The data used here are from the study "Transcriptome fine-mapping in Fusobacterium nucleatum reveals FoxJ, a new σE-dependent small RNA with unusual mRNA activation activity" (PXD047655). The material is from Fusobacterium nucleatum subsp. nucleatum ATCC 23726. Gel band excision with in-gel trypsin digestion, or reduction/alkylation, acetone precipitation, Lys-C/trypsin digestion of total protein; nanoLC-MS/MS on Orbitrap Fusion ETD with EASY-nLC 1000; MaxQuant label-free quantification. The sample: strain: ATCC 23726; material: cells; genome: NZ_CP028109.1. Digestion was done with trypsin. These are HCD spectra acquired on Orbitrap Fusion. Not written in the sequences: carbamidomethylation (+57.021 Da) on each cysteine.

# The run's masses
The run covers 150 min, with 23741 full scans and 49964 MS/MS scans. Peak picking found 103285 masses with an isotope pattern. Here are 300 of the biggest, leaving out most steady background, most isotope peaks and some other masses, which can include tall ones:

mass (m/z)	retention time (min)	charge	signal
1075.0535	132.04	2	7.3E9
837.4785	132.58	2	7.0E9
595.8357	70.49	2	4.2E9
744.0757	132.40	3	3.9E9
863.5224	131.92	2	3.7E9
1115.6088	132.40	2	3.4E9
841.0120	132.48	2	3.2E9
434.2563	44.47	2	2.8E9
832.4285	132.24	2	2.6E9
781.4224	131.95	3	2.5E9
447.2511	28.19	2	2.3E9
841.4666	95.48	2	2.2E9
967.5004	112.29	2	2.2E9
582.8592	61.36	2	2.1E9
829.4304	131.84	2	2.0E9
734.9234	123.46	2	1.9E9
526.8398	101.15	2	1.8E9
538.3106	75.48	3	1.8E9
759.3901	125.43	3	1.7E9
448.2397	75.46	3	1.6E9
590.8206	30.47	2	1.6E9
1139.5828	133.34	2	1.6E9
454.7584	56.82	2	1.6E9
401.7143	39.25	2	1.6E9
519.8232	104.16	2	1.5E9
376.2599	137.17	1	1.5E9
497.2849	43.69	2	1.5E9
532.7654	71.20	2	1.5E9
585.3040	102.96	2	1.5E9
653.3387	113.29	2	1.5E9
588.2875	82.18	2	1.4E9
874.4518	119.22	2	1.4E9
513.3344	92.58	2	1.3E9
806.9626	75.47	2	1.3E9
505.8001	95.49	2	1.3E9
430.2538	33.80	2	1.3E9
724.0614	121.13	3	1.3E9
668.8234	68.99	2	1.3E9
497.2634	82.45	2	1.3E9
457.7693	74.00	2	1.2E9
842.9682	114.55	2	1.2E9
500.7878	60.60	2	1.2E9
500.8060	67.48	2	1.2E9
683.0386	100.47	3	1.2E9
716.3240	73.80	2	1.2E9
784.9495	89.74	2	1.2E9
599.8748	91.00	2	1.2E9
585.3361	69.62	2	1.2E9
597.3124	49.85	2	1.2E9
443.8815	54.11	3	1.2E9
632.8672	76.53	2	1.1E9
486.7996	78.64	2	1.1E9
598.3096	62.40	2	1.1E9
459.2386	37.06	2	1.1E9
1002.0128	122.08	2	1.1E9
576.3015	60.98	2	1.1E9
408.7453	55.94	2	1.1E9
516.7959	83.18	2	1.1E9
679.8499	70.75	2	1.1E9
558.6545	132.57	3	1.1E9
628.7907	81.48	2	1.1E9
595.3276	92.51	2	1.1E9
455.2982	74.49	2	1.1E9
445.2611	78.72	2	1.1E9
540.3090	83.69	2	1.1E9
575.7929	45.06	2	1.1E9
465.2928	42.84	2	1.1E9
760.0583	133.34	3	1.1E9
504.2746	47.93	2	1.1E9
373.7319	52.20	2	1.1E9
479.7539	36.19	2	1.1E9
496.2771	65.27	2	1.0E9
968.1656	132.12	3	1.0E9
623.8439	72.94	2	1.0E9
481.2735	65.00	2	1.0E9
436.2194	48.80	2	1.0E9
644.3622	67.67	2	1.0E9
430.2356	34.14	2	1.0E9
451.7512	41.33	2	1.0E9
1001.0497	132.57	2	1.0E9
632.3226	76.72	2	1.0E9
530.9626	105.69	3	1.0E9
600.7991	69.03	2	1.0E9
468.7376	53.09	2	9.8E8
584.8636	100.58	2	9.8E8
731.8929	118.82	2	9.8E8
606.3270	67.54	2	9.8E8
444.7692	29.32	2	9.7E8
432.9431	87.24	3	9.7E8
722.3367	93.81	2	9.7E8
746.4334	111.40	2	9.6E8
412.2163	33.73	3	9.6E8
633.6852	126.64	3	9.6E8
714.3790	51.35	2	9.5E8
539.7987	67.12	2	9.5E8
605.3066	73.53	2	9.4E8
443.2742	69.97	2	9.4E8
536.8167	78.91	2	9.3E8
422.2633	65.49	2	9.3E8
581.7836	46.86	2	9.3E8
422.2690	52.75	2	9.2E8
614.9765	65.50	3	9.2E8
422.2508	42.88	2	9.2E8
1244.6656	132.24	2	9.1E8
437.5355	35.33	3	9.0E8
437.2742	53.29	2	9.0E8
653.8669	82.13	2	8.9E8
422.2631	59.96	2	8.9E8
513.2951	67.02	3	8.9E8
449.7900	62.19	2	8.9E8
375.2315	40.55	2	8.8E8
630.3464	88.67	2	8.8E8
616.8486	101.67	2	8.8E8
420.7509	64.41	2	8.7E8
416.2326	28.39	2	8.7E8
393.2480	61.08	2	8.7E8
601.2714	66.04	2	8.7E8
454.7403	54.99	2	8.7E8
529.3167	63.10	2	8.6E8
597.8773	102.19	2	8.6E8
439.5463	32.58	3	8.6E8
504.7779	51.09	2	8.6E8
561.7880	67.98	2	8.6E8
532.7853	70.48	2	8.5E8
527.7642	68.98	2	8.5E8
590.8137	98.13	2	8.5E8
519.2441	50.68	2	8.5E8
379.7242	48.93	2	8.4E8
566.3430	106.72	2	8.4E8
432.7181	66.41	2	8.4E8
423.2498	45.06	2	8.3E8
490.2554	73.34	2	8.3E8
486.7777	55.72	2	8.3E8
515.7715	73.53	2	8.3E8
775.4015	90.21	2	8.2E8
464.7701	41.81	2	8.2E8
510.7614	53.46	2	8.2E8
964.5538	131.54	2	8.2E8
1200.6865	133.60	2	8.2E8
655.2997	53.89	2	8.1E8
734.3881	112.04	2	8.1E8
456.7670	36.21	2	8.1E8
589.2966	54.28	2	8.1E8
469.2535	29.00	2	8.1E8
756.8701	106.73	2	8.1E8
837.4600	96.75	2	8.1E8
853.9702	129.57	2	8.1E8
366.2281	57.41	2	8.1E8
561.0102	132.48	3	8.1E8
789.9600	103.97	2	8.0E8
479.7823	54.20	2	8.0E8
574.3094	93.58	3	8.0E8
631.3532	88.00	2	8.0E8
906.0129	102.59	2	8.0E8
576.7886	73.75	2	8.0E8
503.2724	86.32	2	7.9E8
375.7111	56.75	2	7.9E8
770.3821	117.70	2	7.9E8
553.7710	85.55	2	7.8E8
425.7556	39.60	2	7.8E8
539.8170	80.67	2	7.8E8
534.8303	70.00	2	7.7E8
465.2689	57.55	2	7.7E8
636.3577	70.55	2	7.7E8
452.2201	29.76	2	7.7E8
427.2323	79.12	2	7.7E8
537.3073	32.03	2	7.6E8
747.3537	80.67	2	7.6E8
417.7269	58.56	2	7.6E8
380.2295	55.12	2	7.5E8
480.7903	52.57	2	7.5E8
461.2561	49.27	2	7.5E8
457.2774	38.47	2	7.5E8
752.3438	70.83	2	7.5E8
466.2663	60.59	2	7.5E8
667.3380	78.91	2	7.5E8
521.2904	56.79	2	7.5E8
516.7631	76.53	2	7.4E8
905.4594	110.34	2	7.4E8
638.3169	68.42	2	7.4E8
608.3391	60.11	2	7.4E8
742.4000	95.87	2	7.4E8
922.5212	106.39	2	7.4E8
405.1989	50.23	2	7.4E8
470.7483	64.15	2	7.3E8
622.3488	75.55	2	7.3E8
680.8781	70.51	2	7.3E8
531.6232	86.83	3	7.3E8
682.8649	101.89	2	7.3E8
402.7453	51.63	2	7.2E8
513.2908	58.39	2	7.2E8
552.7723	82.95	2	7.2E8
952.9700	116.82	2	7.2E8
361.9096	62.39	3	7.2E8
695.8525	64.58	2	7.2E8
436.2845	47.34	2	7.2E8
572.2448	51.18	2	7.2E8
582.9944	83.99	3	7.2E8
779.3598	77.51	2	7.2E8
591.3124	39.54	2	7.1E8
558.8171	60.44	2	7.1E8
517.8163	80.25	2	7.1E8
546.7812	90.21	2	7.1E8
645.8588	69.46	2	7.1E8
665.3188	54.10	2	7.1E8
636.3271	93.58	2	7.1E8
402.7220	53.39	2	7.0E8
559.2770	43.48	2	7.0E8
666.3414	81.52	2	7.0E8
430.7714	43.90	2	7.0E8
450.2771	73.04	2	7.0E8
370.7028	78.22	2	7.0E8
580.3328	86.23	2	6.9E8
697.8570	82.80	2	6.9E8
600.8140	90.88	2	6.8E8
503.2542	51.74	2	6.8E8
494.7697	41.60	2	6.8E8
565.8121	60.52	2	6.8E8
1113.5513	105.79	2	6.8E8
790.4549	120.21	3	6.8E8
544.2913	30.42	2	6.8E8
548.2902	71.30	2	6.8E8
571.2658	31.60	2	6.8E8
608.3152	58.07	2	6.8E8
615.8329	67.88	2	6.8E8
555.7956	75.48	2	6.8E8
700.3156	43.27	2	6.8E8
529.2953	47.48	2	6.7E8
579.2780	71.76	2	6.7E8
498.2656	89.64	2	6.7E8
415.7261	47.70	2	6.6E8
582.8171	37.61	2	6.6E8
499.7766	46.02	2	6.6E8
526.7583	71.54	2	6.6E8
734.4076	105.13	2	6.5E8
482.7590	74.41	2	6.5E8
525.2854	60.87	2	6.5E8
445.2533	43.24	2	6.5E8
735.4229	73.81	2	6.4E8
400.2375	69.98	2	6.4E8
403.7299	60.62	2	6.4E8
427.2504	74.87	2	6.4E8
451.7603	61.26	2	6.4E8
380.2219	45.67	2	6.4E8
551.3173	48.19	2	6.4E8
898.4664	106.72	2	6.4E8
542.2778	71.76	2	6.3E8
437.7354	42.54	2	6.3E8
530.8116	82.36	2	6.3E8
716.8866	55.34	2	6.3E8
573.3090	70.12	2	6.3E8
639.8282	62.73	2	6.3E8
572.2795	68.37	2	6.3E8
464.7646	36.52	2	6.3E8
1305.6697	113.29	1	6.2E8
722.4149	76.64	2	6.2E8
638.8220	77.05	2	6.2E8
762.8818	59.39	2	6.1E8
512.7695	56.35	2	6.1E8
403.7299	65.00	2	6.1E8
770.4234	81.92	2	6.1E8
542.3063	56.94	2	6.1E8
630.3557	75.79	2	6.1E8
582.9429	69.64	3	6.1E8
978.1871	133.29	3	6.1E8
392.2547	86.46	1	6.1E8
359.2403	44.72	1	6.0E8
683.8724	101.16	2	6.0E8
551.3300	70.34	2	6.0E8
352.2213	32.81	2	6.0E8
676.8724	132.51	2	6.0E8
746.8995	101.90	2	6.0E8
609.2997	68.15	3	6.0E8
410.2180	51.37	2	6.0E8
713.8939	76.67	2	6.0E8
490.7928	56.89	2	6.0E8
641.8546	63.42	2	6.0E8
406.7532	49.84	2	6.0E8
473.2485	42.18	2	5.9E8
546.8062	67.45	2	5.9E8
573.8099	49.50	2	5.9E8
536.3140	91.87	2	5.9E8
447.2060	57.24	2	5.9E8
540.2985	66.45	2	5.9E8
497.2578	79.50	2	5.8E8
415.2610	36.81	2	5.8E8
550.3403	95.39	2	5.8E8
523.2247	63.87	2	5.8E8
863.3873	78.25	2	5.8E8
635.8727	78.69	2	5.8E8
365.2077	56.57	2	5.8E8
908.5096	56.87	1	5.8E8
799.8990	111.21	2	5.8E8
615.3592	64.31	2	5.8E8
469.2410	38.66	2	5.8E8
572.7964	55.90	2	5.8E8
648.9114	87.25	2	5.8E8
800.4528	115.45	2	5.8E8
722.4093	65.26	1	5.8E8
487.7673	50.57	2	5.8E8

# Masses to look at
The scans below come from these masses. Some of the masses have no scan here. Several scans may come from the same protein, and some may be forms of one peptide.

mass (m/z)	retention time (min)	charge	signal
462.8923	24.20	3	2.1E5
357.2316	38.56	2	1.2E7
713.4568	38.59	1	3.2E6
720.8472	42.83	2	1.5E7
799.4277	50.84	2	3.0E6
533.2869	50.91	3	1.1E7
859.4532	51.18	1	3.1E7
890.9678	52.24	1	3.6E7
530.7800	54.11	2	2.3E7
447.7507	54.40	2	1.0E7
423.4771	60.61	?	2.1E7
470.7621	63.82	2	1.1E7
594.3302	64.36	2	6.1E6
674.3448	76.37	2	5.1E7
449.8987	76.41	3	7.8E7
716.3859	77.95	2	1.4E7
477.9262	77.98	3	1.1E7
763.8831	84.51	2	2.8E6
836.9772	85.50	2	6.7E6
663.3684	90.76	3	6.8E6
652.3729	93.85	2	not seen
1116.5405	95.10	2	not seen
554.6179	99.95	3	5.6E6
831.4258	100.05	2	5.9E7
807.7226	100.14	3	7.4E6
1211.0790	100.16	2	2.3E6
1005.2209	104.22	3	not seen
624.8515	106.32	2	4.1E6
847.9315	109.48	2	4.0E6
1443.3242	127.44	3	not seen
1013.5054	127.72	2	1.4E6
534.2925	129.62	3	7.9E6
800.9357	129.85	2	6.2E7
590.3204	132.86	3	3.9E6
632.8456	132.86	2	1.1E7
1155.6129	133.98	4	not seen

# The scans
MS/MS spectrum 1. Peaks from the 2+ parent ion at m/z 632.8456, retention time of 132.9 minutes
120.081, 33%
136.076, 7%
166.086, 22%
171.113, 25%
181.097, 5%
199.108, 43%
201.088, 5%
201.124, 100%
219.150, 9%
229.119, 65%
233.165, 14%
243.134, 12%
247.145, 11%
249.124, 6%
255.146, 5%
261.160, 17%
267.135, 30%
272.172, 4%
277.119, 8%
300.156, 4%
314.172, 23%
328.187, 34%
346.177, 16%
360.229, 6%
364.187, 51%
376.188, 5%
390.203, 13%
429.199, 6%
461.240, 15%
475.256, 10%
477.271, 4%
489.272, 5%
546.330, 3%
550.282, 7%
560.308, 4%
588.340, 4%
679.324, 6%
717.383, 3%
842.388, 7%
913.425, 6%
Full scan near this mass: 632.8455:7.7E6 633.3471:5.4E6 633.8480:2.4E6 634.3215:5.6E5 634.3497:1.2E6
First choice: DIVFLEALPTF (almost certain)
Source protein: Phosphoribosyl transferase domain protein (HMPREF0397_0144, D5RAA9)
Peak identities:
y1 166.086
y2 267.135
y3 364.187
y4 477.271
b2 229.119
b3 328.187
b4 475.256
b5 588.340
b6 717.383
y2-H2O 249.124
y3-H2O 346.177
a2 201.124
int. PT-CO 171.113
int. PT-H2O 181.097
int. PT 199.108
int. EA 201.088
int. VF-CO 219.150
int. FL-CO 233.165
int. LE 243.134
int. VF 247.145
int. FL 261.160
int. LEA 314.172
int. IVF 360.229
int. FLE 390.203
int. FLEA 461.240
int. VFLE 489.272
imm F 120.081
Likely interfering peptide: ISLIEDAIMAYEMFPR, charge 3, m/z 633.65; its peaks: y2 272.172, y4 550.282, y5 679.324, y6 842.388, y7 913.425

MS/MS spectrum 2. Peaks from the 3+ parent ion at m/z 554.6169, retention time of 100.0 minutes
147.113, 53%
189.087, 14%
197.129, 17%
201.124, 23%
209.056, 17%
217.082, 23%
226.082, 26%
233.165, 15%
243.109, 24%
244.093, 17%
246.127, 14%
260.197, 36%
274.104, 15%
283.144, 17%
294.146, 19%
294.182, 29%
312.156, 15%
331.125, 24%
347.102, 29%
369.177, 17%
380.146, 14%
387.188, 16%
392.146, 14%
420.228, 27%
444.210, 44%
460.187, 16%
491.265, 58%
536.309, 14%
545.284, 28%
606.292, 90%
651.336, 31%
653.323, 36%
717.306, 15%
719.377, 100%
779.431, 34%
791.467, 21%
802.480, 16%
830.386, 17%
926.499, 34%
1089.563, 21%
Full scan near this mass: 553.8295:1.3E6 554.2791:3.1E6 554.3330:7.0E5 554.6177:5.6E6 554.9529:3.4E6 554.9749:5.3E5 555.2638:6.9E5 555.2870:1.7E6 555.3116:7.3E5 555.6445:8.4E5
First choice: ISDQISDAILDACLK (almost certain)
Source protein: S-adenosylmethionine synthase (metK, Q8RGE5)
Peak identities:
y1 147.113
y2 260.197
y3 420.228
y4 491.265
y5 606.292
y6 719.377
b2 201.124
b4 444.210
b8 830.386
int. DQ 244.093
int. SDA 274.104
int. SDQ 331.125
int. DAC 347.102
int. ISDA 387.188
int. LDAC 460.187
Likely interfering peptide: NQISEYFKDEFLK, charge 3, m/z 554.28; its peaks: b2 243.109, y4 536.309, y5 651.336, y6 779.431, y7 926.499, y8 1089.563

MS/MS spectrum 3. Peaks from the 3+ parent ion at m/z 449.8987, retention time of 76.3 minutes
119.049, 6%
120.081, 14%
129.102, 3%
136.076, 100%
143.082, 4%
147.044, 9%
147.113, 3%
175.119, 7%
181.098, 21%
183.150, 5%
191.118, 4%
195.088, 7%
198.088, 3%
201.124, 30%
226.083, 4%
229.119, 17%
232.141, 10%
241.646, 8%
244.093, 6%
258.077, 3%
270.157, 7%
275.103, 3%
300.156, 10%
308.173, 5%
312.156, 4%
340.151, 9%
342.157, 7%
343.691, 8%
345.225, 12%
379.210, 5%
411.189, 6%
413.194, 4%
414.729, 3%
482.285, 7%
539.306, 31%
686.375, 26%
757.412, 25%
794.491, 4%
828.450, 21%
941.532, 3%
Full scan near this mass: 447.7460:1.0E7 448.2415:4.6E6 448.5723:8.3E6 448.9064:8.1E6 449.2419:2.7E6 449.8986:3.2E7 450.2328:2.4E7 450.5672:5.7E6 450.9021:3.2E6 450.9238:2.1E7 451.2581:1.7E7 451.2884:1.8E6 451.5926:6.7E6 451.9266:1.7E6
First choice: YQDLAAFGHIGR (almost certain)
Source protein: S-adenosylmethionine synthase (metK, Q8RGE5)
Peak identities:
y1 175.119
y2 232.141
y3 345.225
y4 482.285
y4^2 241.646
y5 539.306
y5^2 270.157
y6 686.375
y6^2 343.691
y7 757.412
y7^2 379.210
y8 828.450
y8^2 414.729
y9 941.532
b2-NH3 275.103
int. AA 143.082
int. GH 195.088
int. DL-CO 201.124
int. DL 229.119
int. QD 244.093
int. DLA 300.156
int. GHI 308.173
int. FGH 342.157
int. AFGH 413.194
imm F 120.081
imm Y 136.076

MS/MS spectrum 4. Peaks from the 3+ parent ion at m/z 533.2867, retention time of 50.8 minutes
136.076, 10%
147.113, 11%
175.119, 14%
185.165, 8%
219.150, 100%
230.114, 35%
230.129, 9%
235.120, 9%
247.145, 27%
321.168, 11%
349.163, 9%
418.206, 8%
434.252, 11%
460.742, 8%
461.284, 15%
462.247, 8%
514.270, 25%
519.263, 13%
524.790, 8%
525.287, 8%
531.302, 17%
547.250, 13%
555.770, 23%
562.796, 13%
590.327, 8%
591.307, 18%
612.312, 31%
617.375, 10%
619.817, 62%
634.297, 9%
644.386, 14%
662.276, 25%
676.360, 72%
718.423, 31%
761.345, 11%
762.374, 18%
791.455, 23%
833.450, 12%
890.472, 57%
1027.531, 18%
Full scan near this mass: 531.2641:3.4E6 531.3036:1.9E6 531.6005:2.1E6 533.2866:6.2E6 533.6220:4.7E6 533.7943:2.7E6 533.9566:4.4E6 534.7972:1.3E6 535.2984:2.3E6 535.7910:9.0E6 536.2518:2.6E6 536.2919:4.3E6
First choice: FVIGGPHGDTGVTGRK (almost certain)
Source protein: S-adenosylmethionine synthase (metK, Q8RGE5)
Peak identities:
y1 147.113
y4 461.284
y6 617.375
y7 718.423
y8 833.450
y9 890.472
y10 1027.531
y10^2 514.270
y11^2 562.796
y12^2 591.307
y14^2 676.360
b2 247.145
b13^2 619.817
a2 219.150
int. PH 235.120
int. GGPH 349.163

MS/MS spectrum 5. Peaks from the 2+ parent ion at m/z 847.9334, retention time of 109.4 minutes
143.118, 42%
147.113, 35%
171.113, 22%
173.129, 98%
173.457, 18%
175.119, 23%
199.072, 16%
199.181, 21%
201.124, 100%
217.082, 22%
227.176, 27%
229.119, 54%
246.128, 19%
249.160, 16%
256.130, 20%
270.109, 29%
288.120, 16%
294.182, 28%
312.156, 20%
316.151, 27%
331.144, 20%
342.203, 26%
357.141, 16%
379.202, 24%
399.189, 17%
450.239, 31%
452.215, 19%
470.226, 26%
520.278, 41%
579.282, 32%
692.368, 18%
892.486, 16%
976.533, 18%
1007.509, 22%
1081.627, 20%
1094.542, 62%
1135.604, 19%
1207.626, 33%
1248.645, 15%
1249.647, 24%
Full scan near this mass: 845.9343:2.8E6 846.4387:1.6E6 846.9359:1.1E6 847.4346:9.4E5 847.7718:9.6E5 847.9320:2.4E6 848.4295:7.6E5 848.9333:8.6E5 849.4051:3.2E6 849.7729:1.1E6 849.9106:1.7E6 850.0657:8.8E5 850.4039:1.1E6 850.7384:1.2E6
First choice: SIDTALSDSLIEATMK (almost certain)
Source protein: Alcohol dehydrogenase, iron-dependent (bdhA, D5RDA9)
Peak identities:
y1 147.113
y3 379.202
y4 450.239
y5 579.282
y6 692.368
y8 892.486
y9 1007.509
y10 1094.542
y11 1207.626
b2 201.124
b3 316.151
b4-H2O 399.189
b5-H2O 470.226
a2 173.129
int. DT-H2O 199.072
int. LI-CO 199.181
int. DT 217.082
int. LI 227.176
int. ID 229.119
int. DTA-H2O 270.109
int. DTA 288.120

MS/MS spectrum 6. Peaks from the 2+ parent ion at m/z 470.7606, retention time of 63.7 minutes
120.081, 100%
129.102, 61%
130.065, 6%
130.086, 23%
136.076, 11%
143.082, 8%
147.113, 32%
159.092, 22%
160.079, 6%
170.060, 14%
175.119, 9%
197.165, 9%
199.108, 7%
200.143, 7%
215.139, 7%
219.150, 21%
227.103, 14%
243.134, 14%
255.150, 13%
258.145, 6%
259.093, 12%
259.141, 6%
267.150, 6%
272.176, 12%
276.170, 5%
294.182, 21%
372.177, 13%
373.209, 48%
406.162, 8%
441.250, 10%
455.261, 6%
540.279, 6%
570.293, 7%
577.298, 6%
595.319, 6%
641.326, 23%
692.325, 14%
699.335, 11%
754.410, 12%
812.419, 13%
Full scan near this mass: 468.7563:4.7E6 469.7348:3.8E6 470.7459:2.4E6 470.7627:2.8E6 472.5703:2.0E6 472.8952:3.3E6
First choice: KLEEFFK (highly likely)
Source protein: Alcohol dehydrogenase, iron-dependent (bdhA, D5RDA9)
Peak identities:
y1 147.113
y2 294.182
y3 441.250
y4 570.293
y5 699.335
y6 812.419
y1-H2O 129.102
y1-NH3 130.086
y2-H2O 276.170
int. LEE 372.177
int. EEF 406.162
imm F 120.081

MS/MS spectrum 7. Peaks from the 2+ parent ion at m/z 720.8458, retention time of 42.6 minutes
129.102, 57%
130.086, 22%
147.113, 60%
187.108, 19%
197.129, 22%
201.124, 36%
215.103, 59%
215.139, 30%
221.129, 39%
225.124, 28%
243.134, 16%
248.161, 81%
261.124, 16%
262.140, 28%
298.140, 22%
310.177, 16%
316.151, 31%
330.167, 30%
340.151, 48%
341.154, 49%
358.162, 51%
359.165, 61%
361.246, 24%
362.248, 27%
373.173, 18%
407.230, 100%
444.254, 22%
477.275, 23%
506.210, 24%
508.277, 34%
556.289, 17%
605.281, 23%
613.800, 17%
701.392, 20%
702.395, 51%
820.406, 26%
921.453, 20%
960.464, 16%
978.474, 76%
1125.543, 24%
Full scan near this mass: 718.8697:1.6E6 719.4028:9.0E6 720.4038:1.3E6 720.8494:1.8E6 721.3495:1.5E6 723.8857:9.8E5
First choice: VDTFGTSKVDEDK (almost certain)
Source protein: S-adenosylmethionine synthase (metK, Q8RGE5)
Peak identities:
y1 147.113
y2 262.140
y4 506.210
y5 605.281
y7 820.406
y8 921.453
y9 978.474
y10 1125.543
y11^2 613.800
b2 215.103
b3 316.151
y1-H2O 129.102
y1-NH3 130.086
y3-H2O 373.173
y9-H2O 960.464
b3-H2O 298.140
a2 187.108

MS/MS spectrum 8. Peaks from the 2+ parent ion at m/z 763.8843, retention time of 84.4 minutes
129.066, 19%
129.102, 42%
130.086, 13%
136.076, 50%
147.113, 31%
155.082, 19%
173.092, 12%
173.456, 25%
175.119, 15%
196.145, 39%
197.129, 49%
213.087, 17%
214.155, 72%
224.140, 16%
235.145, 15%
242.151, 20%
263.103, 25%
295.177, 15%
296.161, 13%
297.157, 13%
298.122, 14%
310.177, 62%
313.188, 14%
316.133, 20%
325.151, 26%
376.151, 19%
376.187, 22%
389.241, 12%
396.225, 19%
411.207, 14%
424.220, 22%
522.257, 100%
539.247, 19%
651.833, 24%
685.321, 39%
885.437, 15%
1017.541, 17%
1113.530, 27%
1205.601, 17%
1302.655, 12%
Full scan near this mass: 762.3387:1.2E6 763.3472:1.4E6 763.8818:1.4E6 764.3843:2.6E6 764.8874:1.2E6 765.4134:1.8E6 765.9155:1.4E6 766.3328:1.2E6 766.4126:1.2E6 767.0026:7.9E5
First choice: QIATPMSIYPDYK (almost certain)
Source protein: L-rhamnonate dehydratase (HMPREF0397_0445, D5RB60)
Peak identities:
y1 147.113
y2 310.177
y4 522.257
y5 685.321
y7 885.437
y9 1113.530
b2 242.151
b3 313.188
y1-H2O 129.102
y1-NH3 130.086
b2-H2O 224.140
b3-H2O 295.177
b3-NH3 296.161
b4-H2O 396.225
a2 214.155
int. AT-H2O 155.082
int. AT 173.092
int. PD 213.087
int. PMS-H2O 298.122
int. PMS 316.133
int. YPD 376.151
imm Y 136.076

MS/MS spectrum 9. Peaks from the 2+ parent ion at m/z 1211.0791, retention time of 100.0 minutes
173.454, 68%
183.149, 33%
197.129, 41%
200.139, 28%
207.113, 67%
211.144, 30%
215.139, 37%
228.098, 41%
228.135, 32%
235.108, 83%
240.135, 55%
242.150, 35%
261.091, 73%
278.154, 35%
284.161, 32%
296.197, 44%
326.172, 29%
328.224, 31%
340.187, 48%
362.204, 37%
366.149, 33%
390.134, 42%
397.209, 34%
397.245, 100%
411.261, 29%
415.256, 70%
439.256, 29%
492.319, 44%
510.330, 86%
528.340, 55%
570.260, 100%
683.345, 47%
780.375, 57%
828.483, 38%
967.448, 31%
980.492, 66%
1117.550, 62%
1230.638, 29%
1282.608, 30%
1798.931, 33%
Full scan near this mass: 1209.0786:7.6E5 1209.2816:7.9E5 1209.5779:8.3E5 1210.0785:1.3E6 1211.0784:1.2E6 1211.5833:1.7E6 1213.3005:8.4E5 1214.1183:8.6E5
First choice: AYMEEPIEVELHSITTTDSQK (highly likely)
Source protein: Phosphoribosyl transferase domain protein (HMPREF0397_0144, D5RAA9)
Peak identities:
y3 362.204
y7 780.375
y9 980.492
y10 1117.550
y11 1230.638
b2 235.108
b3 366.149
a2 207.113
int. EPI 340.187
int. MEE 390.134
int. PIEV 439.256

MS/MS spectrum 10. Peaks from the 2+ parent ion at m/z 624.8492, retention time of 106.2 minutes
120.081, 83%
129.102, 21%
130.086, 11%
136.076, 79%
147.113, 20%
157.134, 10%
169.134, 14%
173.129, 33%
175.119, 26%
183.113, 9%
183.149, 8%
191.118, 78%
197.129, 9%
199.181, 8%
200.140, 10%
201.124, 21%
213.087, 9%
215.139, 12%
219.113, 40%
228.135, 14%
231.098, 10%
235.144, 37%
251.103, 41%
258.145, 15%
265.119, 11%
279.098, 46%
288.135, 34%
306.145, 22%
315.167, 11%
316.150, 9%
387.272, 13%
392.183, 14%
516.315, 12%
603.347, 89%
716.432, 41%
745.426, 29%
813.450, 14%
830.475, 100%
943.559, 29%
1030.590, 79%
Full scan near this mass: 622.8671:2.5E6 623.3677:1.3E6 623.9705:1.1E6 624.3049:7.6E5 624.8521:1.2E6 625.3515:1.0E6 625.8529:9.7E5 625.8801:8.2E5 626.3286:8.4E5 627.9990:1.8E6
First choice: AFSLNISEVIR (almost certain)
Source protein: Aminotransferase, class IV (ilvE, D5RFM1)
Peak identities:
y1 175.119
y3 387.272
y4 516.315
y5 603.347
y6 716.432
y7 830.475
y8 943.559
y9 1030.590
b2 219.113
b3 306.145
y7-NH3 813.450
b3-H2O 288.135
a2 191.118
int. SL-CO 173.129
int. SL-H2O 183.113
int. LN-CO 200.140
int. SL 201.124
int. LN 228.135
int. SLN 315.167
int. SEV 316.150
imm F 120.081

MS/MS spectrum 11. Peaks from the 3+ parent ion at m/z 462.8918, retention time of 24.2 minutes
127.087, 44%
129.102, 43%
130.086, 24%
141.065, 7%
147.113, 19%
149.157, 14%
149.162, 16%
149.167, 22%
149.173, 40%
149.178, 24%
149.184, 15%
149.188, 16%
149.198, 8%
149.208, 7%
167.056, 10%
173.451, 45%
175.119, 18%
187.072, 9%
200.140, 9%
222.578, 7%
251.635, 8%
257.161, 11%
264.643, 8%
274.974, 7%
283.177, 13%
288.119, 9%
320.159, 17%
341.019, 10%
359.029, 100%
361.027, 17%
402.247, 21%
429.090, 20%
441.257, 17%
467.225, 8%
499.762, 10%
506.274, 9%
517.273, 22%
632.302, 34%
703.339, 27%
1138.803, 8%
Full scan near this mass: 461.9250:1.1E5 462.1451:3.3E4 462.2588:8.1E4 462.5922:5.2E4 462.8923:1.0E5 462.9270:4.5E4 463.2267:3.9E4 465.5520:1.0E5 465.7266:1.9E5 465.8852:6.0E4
First choice: no reliable match

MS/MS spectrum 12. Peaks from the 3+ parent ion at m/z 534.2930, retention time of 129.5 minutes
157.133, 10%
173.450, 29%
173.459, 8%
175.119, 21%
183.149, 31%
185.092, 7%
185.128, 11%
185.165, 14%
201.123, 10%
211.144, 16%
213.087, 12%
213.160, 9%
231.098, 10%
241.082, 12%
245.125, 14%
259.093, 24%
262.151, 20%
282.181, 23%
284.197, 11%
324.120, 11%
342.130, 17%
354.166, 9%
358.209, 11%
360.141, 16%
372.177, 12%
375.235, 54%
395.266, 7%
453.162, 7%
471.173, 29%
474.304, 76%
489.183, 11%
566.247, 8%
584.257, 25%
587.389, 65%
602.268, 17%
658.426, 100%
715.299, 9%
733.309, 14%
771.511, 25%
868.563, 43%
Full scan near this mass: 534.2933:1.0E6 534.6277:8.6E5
First choice: ETEELMPLALVLSR (almost certain)
Source protein: S-adenosylmethionine synthase (metK, Q8RGE5)
Peak identities:
y1 175.119
y2 262.151
y3 375.235
y4 474.304
y5 587.389
y6 658.426
y7 771.511
y8 868.563
b2 231.098
b3 360.141
b4 489.183
b5 602.268
b6 733.309
y2-NH3 245.125
y3-NH3 358.209
b2-H2O 213.087
b3-H2O 342.130
b4-H2O 471.173
b5-H2O 584.257
b6-H2O 715.299
int. LA-CO 157.133
int. PL-CO 183.149
int. LA 185.128
int. LV-CO 185.165
int. LS 201.123
int. PL 211.144
int. LV 213.160
int. EE-H2O 241.082
int. EE 259.093
int. PLA 282.181
int. ALV 284.197
int. EEL-H2O 354.166
int. EEL 372.177
int. PLAL 395.266

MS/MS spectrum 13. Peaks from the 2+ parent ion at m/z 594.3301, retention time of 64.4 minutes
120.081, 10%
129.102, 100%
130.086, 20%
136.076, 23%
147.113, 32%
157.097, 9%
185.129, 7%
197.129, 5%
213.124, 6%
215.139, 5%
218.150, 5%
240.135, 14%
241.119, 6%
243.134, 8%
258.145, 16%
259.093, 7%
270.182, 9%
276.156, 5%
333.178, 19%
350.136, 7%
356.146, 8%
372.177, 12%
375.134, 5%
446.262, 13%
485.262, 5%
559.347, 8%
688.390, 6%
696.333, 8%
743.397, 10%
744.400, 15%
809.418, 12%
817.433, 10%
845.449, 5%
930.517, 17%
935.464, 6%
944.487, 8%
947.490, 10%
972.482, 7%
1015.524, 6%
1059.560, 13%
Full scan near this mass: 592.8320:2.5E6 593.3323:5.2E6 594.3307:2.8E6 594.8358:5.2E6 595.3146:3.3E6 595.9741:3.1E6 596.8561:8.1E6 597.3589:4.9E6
First choice: KEIEELLGEK (almost certain)
Source protein: GTPase Era (era, D5RDY9)
Peak identities:
y1 147.113
y2 276.156
y3 333.178
y4 446.262
y5 559.347
y6 688.390
y7 817.433
y8 930.517
y9 1059.560
b2 258.145
y1-H2O 129.102
y1-NH3 130.086
b2-H2O 240.135
b2-NH3 241.119
int. EIE 372.177
int. IEEL 485.262

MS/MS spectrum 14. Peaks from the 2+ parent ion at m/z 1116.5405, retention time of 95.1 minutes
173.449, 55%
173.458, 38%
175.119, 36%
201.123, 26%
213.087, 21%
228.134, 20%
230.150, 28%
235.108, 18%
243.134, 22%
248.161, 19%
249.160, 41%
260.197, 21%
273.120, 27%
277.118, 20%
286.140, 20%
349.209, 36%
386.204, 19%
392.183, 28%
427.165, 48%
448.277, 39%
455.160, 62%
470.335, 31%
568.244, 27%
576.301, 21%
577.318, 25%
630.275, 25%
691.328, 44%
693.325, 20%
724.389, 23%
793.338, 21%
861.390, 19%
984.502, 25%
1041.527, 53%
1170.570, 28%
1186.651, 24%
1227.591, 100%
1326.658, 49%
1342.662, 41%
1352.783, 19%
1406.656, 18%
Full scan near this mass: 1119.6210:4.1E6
First choice: LYDETGNLVGEGPYFEVTTK (almost certain)
Source protein: MORN repeat protein (HMPREF0397_1519, D5RE84)
Peak identities:
y2 248.161
y3 349.209
y4 448.277
y5 577.318
y6 724.389
y8 984.502
y9 1041.527
y10 1170.570
y11 1227.591
y12 1326.658
b3 392.183
b7 793.338
y2-H2O 230.150
a2 249.160
int. VT 201.123
int. NL 228.134
int. TGN 273.120
int. FE 277.118
int. VGE 286.140
int. TGNL 386.204

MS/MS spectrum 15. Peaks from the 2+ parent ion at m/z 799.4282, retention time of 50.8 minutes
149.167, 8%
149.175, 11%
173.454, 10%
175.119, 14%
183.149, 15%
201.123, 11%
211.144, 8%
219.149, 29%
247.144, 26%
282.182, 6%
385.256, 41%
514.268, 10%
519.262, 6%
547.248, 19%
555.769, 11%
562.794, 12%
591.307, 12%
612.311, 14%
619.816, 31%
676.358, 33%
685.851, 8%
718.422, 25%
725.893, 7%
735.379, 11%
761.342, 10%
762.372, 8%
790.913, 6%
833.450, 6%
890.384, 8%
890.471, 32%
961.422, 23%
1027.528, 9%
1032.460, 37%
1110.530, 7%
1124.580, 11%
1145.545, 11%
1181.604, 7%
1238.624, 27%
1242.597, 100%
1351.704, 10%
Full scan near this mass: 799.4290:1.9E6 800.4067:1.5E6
Same neutral mass as scan 4, at another charge and at about the same time. Recurring here: that scan's y7, y8, y9, y10, y10^2, y11^2, y12^2 and y14^2.
First choice: FVIGGPHGDTGVTGRK (almost certain)
Source protein: S-adenosylmethionine synthase (metK, Q8RGE5)
Peak identities:
y7 718.422
y8 833.450
y9 890.471
y10 1027.528
y10^2 514.268
y11 1124.580
y11^2 562.794
y12 1181.604
y12^2 591.307
y14 1351.704
y14^2 676.358
y15^2 725.893
b2 247.144
b13 1238.624
b13^2 619.816
a2 219.149
p-NH3^2 790.913
int. VT 201.123

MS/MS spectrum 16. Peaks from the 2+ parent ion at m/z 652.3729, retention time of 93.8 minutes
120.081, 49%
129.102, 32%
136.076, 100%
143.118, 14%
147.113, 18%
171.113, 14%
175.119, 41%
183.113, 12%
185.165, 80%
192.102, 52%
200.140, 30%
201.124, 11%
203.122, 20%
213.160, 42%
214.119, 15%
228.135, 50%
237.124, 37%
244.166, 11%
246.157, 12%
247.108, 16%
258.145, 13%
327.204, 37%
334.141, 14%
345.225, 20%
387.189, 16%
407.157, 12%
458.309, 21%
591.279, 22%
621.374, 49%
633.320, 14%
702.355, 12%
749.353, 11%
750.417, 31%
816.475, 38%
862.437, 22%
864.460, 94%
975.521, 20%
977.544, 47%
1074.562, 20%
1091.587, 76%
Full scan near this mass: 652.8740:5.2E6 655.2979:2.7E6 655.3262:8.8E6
First choice: VLNLNEYIVAR (almost certain)
Source protein: Phosphoribosyl transferase domain protein (HMPREF0397_0144, D5RAA9)
Peak identities:
y1 175.119
y2 246.157
y3 345.225
y4 458.309
y5 621.374
y6 750.417
y7 864.460
y8 977.544
y9 1091.587
b2 213.160
b3 327.204
y9-NH3 1074.562
a2 185.165
int. VA-CO 143.118
int. VA 171.113
int. LN-CO 200.140
int. LN 228.135
int. NEY 407.157
imm Y 136.076

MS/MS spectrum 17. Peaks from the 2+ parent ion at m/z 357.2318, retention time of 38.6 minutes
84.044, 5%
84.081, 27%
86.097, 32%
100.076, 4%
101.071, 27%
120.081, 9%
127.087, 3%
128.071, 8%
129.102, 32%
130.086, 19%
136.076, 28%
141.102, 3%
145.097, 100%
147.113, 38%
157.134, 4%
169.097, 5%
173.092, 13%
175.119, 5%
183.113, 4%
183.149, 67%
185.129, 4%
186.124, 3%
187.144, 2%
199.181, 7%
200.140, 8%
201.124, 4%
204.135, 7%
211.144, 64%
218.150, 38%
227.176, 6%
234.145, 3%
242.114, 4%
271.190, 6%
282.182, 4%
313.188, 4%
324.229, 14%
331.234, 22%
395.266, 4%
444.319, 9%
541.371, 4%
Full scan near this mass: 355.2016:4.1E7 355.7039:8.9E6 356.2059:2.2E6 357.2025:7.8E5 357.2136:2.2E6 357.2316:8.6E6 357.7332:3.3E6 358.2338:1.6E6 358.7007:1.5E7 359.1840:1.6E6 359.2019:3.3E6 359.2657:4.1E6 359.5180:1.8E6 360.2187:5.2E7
First choice: TAPIIAK (almost certain)
Source protein: Phosphoribosyl transferase domain protein (HMPREF0397_0144, D5RAA9)
Peak identities:
y1 147.113
y2 218.150
y3 331.234
y4 444.319
y5 541.371
y5^2 271.190
b2 173.092
y1-H2O 129.102
y1-NH3 130.086
y2-H2O 200.140
y2-NH3 201.124
a2 145.097
int. AP-CO 141.102
int. IA-CO 157.134
int. AP 169.097
int. PI-CO 183.149
int. IA 185.129
int. II-CO 199.181
int. PI 211.144
int. II 227.176
int. API 282.182
int. PII 324.229
int. APII 395.266
imm K-NH3 84.081
imm L/I 86.097

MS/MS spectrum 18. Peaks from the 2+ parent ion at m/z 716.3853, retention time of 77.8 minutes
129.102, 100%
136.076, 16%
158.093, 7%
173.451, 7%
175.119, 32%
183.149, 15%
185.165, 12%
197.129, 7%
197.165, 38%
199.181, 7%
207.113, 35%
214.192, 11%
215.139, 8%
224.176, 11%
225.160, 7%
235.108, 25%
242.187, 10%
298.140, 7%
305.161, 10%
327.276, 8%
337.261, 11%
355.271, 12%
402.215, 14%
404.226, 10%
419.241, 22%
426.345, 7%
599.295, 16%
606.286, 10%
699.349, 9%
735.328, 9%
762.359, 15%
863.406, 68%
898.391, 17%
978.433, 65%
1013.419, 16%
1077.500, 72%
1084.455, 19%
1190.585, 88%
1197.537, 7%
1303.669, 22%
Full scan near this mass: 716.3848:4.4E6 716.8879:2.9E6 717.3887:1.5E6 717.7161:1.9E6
First choice: KIIVDTYGGYFR (almost certain)
Source protein: a variant or close relative of S-adenosylmethionine synthase (metK, Q8RGE5)
Peak identities:
y1 175.119
y5 599.295
y6 762.359
y7 863.406
y8 978.433
y9 1077.500
y10 1190.585
y11 1303.669
b2 242.187
b3 355.271
y1-NH3 158.093
y2-NH3 305.161
b2-H2O 224.176
b2-NH3 225.160
b3-H2O 337.261
a2 214.192
a3 327.276
imm Y 136.076

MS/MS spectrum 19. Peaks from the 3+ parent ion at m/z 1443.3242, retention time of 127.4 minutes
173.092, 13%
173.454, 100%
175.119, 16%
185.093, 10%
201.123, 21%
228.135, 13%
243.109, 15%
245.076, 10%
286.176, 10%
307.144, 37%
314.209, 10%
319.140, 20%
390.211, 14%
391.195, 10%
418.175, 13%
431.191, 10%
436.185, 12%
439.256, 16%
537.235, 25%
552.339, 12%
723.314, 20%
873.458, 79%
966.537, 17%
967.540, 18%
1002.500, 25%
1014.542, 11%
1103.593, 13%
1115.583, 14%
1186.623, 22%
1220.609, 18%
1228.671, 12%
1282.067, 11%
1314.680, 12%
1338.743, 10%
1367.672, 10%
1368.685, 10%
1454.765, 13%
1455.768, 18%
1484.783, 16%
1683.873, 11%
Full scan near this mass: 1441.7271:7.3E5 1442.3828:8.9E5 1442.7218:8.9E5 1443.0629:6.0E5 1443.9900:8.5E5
First choice: unknown

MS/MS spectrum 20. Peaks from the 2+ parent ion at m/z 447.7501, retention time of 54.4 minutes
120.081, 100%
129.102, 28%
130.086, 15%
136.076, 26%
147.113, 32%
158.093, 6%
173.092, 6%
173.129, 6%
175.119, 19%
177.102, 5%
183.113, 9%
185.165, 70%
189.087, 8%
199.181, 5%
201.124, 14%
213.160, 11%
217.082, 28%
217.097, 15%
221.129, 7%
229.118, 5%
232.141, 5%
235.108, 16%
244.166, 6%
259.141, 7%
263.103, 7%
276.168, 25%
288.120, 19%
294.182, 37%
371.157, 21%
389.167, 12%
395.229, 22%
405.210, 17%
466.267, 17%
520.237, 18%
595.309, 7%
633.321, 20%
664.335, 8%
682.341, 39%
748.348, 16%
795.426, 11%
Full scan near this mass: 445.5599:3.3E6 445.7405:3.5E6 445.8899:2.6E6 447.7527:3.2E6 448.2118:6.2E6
First choice: VLSEATFK (almost certain)
Source protein: MORN repeat protein (HMPREF0397_1519, D5RE84)
Peak identities:
y1 147.113
y2 294.182
y3 395.229
y4 466.267
y5 595.309
y6 682.341
y7 795.426
b2 213.160
y1-H2O 129.102
y1-NH3 130.086
y6-H2O 664.335
a2 185.165
int. AT 173.092
int. LS-CO 173.129
int. LS-H2O 183.113
int. SE-CO 189.087
int. LS 201.124
int. SE 217.082
int. SEA 288.120
int. SEAT 389.167
imm F 120.081

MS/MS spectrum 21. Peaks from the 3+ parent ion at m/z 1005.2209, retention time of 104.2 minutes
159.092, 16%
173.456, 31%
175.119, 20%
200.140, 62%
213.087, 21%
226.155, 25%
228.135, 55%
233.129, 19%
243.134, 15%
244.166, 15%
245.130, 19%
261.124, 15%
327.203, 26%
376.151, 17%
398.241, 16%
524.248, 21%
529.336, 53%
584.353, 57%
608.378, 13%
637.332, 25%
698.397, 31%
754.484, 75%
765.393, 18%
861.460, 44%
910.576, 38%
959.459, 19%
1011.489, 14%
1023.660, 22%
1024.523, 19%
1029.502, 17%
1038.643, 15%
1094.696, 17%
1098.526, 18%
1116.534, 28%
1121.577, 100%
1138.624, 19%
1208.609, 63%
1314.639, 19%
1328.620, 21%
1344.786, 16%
First choice: NIVAAELADKCEIQLSYAIGVPKPVSVK selected as M+1 (highly likely)
Source protein: S-adenosylmethionine synthase (metK, Q8RGE5)
Peak identities:
y5 529.336
y7 754.484
y9 910.576
y10 1023.660
y11 1094.696
y13 1344.786
b2 228.135
b3 327.203
b4 398.241
b12 1314.639
b21-NH3^2 1121.577
a2 200.140
int. PK 226.155
int. EL 243.134
int. PKPVSV 608.378

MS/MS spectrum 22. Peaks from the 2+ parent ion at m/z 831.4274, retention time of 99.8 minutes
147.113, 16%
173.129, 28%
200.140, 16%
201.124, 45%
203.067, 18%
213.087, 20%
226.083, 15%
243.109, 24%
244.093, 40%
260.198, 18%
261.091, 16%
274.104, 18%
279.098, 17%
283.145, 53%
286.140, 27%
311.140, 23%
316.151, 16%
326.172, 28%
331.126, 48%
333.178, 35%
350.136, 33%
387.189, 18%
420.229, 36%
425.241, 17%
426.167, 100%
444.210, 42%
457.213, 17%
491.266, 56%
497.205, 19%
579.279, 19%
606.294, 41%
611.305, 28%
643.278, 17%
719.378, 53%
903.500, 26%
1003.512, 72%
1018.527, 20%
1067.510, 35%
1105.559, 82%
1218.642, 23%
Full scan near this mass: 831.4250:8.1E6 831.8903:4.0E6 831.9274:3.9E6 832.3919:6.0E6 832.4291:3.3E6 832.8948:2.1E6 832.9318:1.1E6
Same neutral mass as scan 2, at another charge and at about the same time. Recurring here: scan 2's b2, b4, y1, y2, y3, y4, y5 and y6.
First choice: ISDQISDAILDACLK (almost certain)
Source protein: S-adenosylmethionine synthase (metK, Q8RGE5)
Peak identities:
y1 147.113
y2 260.198
y3 420.229
y4 491.266
y5 606.294
y6 719.378
y8 903.500
y9 1018.527
y10 1105.559
y11 1218.642
b2 201.124
b3 316.151
b4 444.210
a2 173.129
int. SDA 274.104
int. SDQ 331.126
int. ISDA 387.189
Likely interfering peptide: FYDAVPDIVADYM(+15.99)K, charge 2, m/z 831.89; its peaks: b2 311.140, b3 426.167, y3 457.213, b4 497.205, y5 643.278, y9 1067.510

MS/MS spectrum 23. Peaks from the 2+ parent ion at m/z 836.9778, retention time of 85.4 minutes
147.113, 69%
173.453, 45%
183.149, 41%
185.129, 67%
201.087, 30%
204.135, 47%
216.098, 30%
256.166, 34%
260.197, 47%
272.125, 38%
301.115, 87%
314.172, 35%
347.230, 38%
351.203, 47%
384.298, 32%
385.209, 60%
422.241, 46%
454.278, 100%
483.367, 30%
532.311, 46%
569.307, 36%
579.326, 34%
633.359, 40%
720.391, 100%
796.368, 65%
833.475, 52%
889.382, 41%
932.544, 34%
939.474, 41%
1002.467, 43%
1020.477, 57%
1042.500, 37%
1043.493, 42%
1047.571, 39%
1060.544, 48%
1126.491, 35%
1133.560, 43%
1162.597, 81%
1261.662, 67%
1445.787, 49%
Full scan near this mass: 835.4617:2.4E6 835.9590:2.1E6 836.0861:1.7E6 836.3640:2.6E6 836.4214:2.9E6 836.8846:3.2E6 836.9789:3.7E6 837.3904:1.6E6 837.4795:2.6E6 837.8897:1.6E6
First choice: KVALVDDVISTGQSLK (almost certain)
Source protein: Phosphoribosyl transferase domain protein (HMPREF0397_0144, D5RAA9)
Peak identities:
y1 147.113
y2 260.197
y3 347.230
y5 532.311
y6 633.359
y7 720.391
y8 833.475
y9 932.544
y10 1047.571
y11 1162.597
y12 1261.662
y14 1445.787

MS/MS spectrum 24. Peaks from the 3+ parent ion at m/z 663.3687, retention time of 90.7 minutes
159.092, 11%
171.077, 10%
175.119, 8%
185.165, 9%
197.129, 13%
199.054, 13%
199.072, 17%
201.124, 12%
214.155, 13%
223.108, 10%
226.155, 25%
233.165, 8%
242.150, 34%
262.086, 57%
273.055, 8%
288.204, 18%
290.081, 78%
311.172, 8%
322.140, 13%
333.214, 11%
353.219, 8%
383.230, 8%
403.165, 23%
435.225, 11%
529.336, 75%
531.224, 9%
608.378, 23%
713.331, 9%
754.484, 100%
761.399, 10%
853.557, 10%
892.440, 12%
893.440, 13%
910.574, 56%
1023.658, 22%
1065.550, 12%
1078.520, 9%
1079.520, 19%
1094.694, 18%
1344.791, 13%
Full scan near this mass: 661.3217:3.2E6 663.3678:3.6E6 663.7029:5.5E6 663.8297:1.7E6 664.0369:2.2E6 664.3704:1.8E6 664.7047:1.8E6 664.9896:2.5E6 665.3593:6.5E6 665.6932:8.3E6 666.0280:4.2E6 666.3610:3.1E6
First choice: CEIQLSYAIGVPKPVSVK (almost certain)
Source protein: S-adenosylmethionine synthase (metK, Q8RGE5)
Peak identities:
y3 333.214
y5 529.336
y7 754.484
y8 853.557
y9 910.574
y10 1023.658
y11 1094.694
y13 1344.791
b2 290.081
b3 403.165
b4 531.224
b9 1078.520
b6-H2O 713.331
a2 262.086
int. VP 197.129
int. LS 201.124
int. IQ-CO 214.155
int. PK 226.155
int. IQ 242.150
int. SYA 322.140
int. PVSV 383.230
int. LSYA 435.225
int. PKPVSV 608.378

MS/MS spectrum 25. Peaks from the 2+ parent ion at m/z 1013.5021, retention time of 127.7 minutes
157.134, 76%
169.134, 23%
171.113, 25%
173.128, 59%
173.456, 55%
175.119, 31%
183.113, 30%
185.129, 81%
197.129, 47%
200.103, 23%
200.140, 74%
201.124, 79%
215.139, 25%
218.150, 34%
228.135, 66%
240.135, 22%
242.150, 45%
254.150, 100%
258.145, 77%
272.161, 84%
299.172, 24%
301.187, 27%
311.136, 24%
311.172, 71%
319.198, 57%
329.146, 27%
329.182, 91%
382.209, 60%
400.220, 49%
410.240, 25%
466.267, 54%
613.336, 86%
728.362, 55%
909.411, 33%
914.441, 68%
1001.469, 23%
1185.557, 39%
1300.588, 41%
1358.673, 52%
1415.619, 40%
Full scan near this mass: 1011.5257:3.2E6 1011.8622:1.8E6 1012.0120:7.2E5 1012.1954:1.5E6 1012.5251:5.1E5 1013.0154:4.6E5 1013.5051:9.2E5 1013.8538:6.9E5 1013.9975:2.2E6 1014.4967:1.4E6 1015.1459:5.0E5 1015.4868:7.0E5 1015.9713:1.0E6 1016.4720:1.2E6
First choice: AISLGAVDNGDVWDFFTAK (almost certain)
Source protein: Alcohol dehydrogenase, iron-dependent (bdhA, D5RDA9)
Peak identities:
y2 218.150
y3 319.198
y4 466.267
y5 613.336
y6 728.362
y7 914.441
y10 1185.557
b2 185.129
b3 272.161
y2-H2O 200.140
y2-NH3 201.124
y3-H2O 301.187
b3-H2O 254.150
a2 157.134
int. LG 171.113
int. GAV 228.135
int. SLG-H2O 240.135
int. LGA 242.150
int. SLG 258.145
int. VDN 329.146
int. SLGA 329.182

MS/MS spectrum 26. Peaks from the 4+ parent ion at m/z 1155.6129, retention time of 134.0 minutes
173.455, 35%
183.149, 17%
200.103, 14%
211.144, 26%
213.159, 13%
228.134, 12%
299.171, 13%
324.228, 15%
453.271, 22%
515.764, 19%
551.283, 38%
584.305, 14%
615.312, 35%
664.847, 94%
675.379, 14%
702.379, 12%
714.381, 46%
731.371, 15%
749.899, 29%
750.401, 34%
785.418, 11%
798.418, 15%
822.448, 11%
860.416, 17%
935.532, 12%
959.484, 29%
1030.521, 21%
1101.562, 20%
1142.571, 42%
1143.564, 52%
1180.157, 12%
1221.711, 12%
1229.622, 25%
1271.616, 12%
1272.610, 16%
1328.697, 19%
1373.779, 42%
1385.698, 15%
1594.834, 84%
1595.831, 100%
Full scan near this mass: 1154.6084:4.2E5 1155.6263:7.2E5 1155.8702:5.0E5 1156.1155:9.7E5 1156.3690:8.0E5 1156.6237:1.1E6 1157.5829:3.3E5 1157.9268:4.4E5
First choice: unassigned

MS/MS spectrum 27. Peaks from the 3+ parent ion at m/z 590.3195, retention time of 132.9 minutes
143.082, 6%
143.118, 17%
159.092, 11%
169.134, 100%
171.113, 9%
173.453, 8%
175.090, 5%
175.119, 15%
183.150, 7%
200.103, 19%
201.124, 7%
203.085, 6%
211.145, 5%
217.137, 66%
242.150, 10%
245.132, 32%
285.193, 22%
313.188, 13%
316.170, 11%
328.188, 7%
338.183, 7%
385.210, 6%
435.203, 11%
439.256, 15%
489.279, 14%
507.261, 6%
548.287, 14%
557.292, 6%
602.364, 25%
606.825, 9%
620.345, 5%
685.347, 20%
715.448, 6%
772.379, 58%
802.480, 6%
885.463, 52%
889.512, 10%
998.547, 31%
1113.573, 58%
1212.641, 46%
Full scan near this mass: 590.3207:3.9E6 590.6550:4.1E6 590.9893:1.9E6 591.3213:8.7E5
First choice: LMAAGIVDILSHLMER (almost certain)
Source protein: Alcohol dehydrogenase, iron-dependent (bdhA, D5RDA9)
Peak identities:
y1 175.119
y3 435.203
y4 548.287
y5 685.347
y6 772.379
y7 885.463
y8 998.547
y9 1113.573
y9^2 557.292
y10 1212.641
y10^2 606.825
b2 245.132
b3 316.170
a2 217.137
int. AA 143.082
int. GI-CO 143.118
int. GI 171.113
int. MA-CO 175.090
int. AAG 200.103
int. LS 201.124
int. MA 203.085
int. AGI 242.150
int. AAGI 313.188
int. IVD 328.188
int. LSH 338.183
int. GIVD 385.210

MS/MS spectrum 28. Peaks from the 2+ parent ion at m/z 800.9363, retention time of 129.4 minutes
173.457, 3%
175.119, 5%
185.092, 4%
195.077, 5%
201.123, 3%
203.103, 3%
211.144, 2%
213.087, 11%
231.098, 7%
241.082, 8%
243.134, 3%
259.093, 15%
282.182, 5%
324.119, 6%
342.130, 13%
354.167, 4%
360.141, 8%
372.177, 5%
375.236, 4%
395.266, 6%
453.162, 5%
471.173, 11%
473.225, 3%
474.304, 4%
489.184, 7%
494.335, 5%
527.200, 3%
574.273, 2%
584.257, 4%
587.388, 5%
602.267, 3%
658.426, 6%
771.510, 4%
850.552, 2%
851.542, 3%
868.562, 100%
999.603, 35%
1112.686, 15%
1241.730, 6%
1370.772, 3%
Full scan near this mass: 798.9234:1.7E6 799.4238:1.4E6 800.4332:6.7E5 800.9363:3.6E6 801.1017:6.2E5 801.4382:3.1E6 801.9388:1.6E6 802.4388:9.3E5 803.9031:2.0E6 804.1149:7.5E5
Same neutral mass as scan 12, at another charge and at about the same time. The peaks in common include that scan's b5, y1, y3, y4, y5, y6, y7 and y8.
First choice: ETEELMPLALVLSR (almost certain)
Source protein: S-adenosylmethionine synthase (metK, Q8RGE5)
Peak identities:
y1 175.119
y3 375.236
y4 474.304
y5 587.388
y6 658.426
y7 771.510
y8 868.562
y9 999.603
y10 1112.686
y11 1241.730
y12 1370.772
b2 231.098
b3 360.141
b4 489.184
b5 602.267
y8-H2O 850.552
y8-NH3 851.542
b2-H2O 213.087
b3-H2O 342.130
b4-H2O 471.173
b5-H2O 584.257
a2 203.103
a5 574.273
int. LS 201.123
int. PL 211.144
int. EE-H2O 241.082
int. EL 243.134
int. EE 259.093
int. PLA 282.182
int. EEL-H2O 354.167
int. EEL 372.177
int. PLAL 395.266
int. TEEL 473.225
int. PLALV 494.335

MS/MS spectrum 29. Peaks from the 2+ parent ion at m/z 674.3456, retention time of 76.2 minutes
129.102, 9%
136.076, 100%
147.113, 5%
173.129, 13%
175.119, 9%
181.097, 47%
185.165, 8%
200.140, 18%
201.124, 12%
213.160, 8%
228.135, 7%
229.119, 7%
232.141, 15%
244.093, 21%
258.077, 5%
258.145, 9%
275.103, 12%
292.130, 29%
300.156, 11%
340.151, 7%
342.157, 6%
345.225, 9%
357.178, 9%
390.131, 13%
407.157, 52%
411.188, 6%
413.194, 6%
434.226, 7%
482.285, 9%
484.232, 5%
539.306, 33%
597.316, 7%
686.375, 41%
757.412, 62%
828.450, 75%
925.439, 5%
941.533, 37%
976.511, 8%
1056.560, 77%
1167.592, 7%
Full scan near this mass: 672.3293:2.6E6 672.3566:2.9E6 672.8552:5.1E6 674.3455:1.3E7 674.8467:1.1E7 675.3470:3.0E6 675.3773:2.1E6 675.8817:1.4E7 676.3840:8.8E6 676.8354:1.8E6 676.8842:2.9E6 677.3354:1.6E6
Same neutral mass as scan 3, in a different charge state and at about the same time. The peaks in common include that scan's y2, y3, y4, y5, y6, y7, y8 and y9.
First choice: YQDLAAFGHIGR (almost certain)
Source protein: S-adenosylmethionine synthase (metK, Q8RGE5)
Peak identities:
y1 175.119
y2 232.141
y3 345.225
y4 482.285
y5 539.306
y6 686.375
y7 757.412
y8 828.450
y9 941.533
y10 1056.560
b2 292.130
b3 407.157
y11-NH3 1167.592
b2-NH3 275.103
b3-NH3 390.131
int. DL-CO 201.124
int. DL 229.119
int. QD 244.093
int. DLA 300.156
int. FGH 342.157
int. QDL 357.178
int. AFGH 413.194
imm Y 136.076

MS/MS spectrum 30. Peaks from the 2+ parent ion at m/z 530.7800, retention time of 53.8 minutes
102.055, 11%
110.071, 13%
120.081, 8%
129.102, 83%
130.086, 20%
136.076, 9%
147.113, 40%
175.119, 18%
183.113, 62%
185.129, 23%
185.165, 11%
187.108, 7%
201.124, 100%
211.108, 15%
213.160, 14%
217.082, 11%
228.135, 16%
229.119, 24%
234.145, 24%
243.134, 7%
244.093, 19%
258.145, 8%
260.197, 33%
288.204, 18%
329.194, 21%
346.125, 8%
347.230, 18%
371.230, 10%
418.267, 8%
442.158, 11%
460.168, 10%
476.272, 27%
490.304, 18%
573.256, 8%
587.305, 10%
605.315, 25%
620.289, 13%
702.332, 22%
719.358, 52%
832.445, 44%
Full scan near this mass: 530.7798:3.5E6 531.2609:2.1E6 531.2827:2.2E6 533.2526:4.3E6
First choice: EVLNESELK (highly likely)
Source protein: AAA-ATPase-like domain-containing protein (HMPREF0397_0320, D5RAT5)
Peak identities:
y1 147.113
y2 260.197
y4 476.272
y5 605.315
y6 719.358
y7 832.445
b2 229.119
y1-H2O 129.102
y1-NH3 130.086
y3-H2O 371.230
y5-H2O 587.305
y6-NH3 702.332
b2-H2O 211.108
a1 102.055
a2 201.124
int. VL-CO 185.165
int. VL 213.160
int. ES 217.082
int. LN 228.135
int. EL 243.134
int. NE 244.093
int. ESE 346.125
int. NESE 460.168

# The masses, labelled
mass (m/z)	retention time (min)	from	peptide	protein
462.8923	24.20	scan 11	unknown	-
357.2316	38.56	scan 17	TAPIIAK	Phosphoribosyl transferase domain protein (D5RAA9)
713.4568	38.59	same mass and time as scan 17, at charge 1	TAPIIAK	Phosphoribosyl transferase domain protein (D5RAA9)
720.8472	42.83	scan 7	VDTFGTSKVDEDK	metK
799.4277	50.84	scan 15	FVIGGPHGDTGVTGRK	metK
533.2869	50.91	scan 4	FVIGGPHGDTGVTGRK	metK
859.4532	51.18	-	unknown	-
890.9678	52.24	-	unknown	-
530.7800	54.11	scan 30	EVLNESELK	AAA-ATPase-like domain-containing protein (D5RAT5)
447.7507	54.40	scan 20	VLSEATFK	MORN repeat protein (D5RE84)
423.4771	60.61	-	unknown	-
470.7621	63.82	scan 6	KLEEFFK	bdhA
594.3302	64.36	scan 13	KEIEELLGEK	era
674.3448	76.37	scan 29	YQDLAAFGHIGR	metK
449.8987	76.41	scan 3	YQDLAAFGHIGR	metK
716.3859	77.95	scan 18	KIIVDTYGGYFR	a variant or close relative of metK
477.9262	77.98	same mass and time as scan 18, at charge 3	KIIVDTYGGYFR	a variant or close relative of metK
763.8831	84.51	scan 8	QIATPMSIYPDYK	L-rhamnonate dehydratase (D5RB60)
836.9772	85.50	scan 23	KVALVDDVISTGQSLK	Phosphoribosyl transferase domain protein (D5RAA9)
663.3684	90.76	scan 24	CEIQLSYAIGVPKPVSVK	metK
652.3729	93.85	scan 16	VLNLNEYIVAR	Phosphoribosyl transferase domain protein (D5RAA9)
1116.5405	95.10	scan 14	LYDETGNLVGEGPYFEVTTK	MORN repeat protein (D5RE84)
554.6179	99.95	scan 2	ISDQISDAILDACLK	metK
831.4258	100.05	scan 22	ISDQISDAILDACLK	metK
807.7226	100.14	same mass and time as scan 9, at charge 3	AYMEEPIEVELHSITTTDSQK	Phosphoribosyl transferase domain protein (D5RAA9)
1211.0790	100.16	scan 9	AYMEEPIEVELHSITTTDSQK	Phosphoribosyl transferase domain protein (D5RAA9)
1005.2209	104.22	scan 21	NIVAAELADKCEIQLSYAIGVPKPVSVK selected as M+1	metK
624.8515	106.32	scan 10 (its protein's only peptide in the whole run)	AFSLNISEVIR	ilvE (rests on one peptide)
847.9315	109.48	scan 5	SIDTALSDSLIEATMK	bdhA
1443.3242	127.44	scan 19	unknown	-
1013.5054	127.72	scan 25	AISLGAVDNGDVWDFFTAK	bdhA
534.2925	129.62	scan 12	ETEELMPLALVLSR	metK
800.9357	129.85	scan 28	ETEELMPLALVLSR	metK
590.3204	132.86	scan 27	LMAAGIVDILSHLMER	bdhA
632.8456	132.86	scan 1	DIVFLEALPTF	Phosphoribosyl transferase domain protein (D5RAA9)
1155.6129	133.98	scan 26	unknown	-

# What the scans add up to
- Scans 1, 9, 16, 17 and 23: 5 peptides of Phosphoribosyl transferase domain protein (HMPREF0397_0144, D5RAA9). These scans cover residues 41-47, 72-82, 87-107, 122-137 and 167-177 of its 177 residues.
- Scans 2, 3, 4, 7, 12, 15, 18, 21, 22, 24, 28 and 29: 8 peptides of S-adenosylmethionine synthase (metK, Q8RGE5) or of its close relatives.
- Scans 5, 6, 25 and 27: 4 peptides of Alcohol dehydrogenase, iron-dependent (bdhA, D5RDA9). These scans cover residues 111-129, 192-207, 212-227 and 328-334 of its 385 residues.
- Scans 14 and 20: 2 peptides of MORN repeat protein (HMPREF0397_1519, D5RE84). These scans cover residues 81-88 and 170-189 of its 189 residues.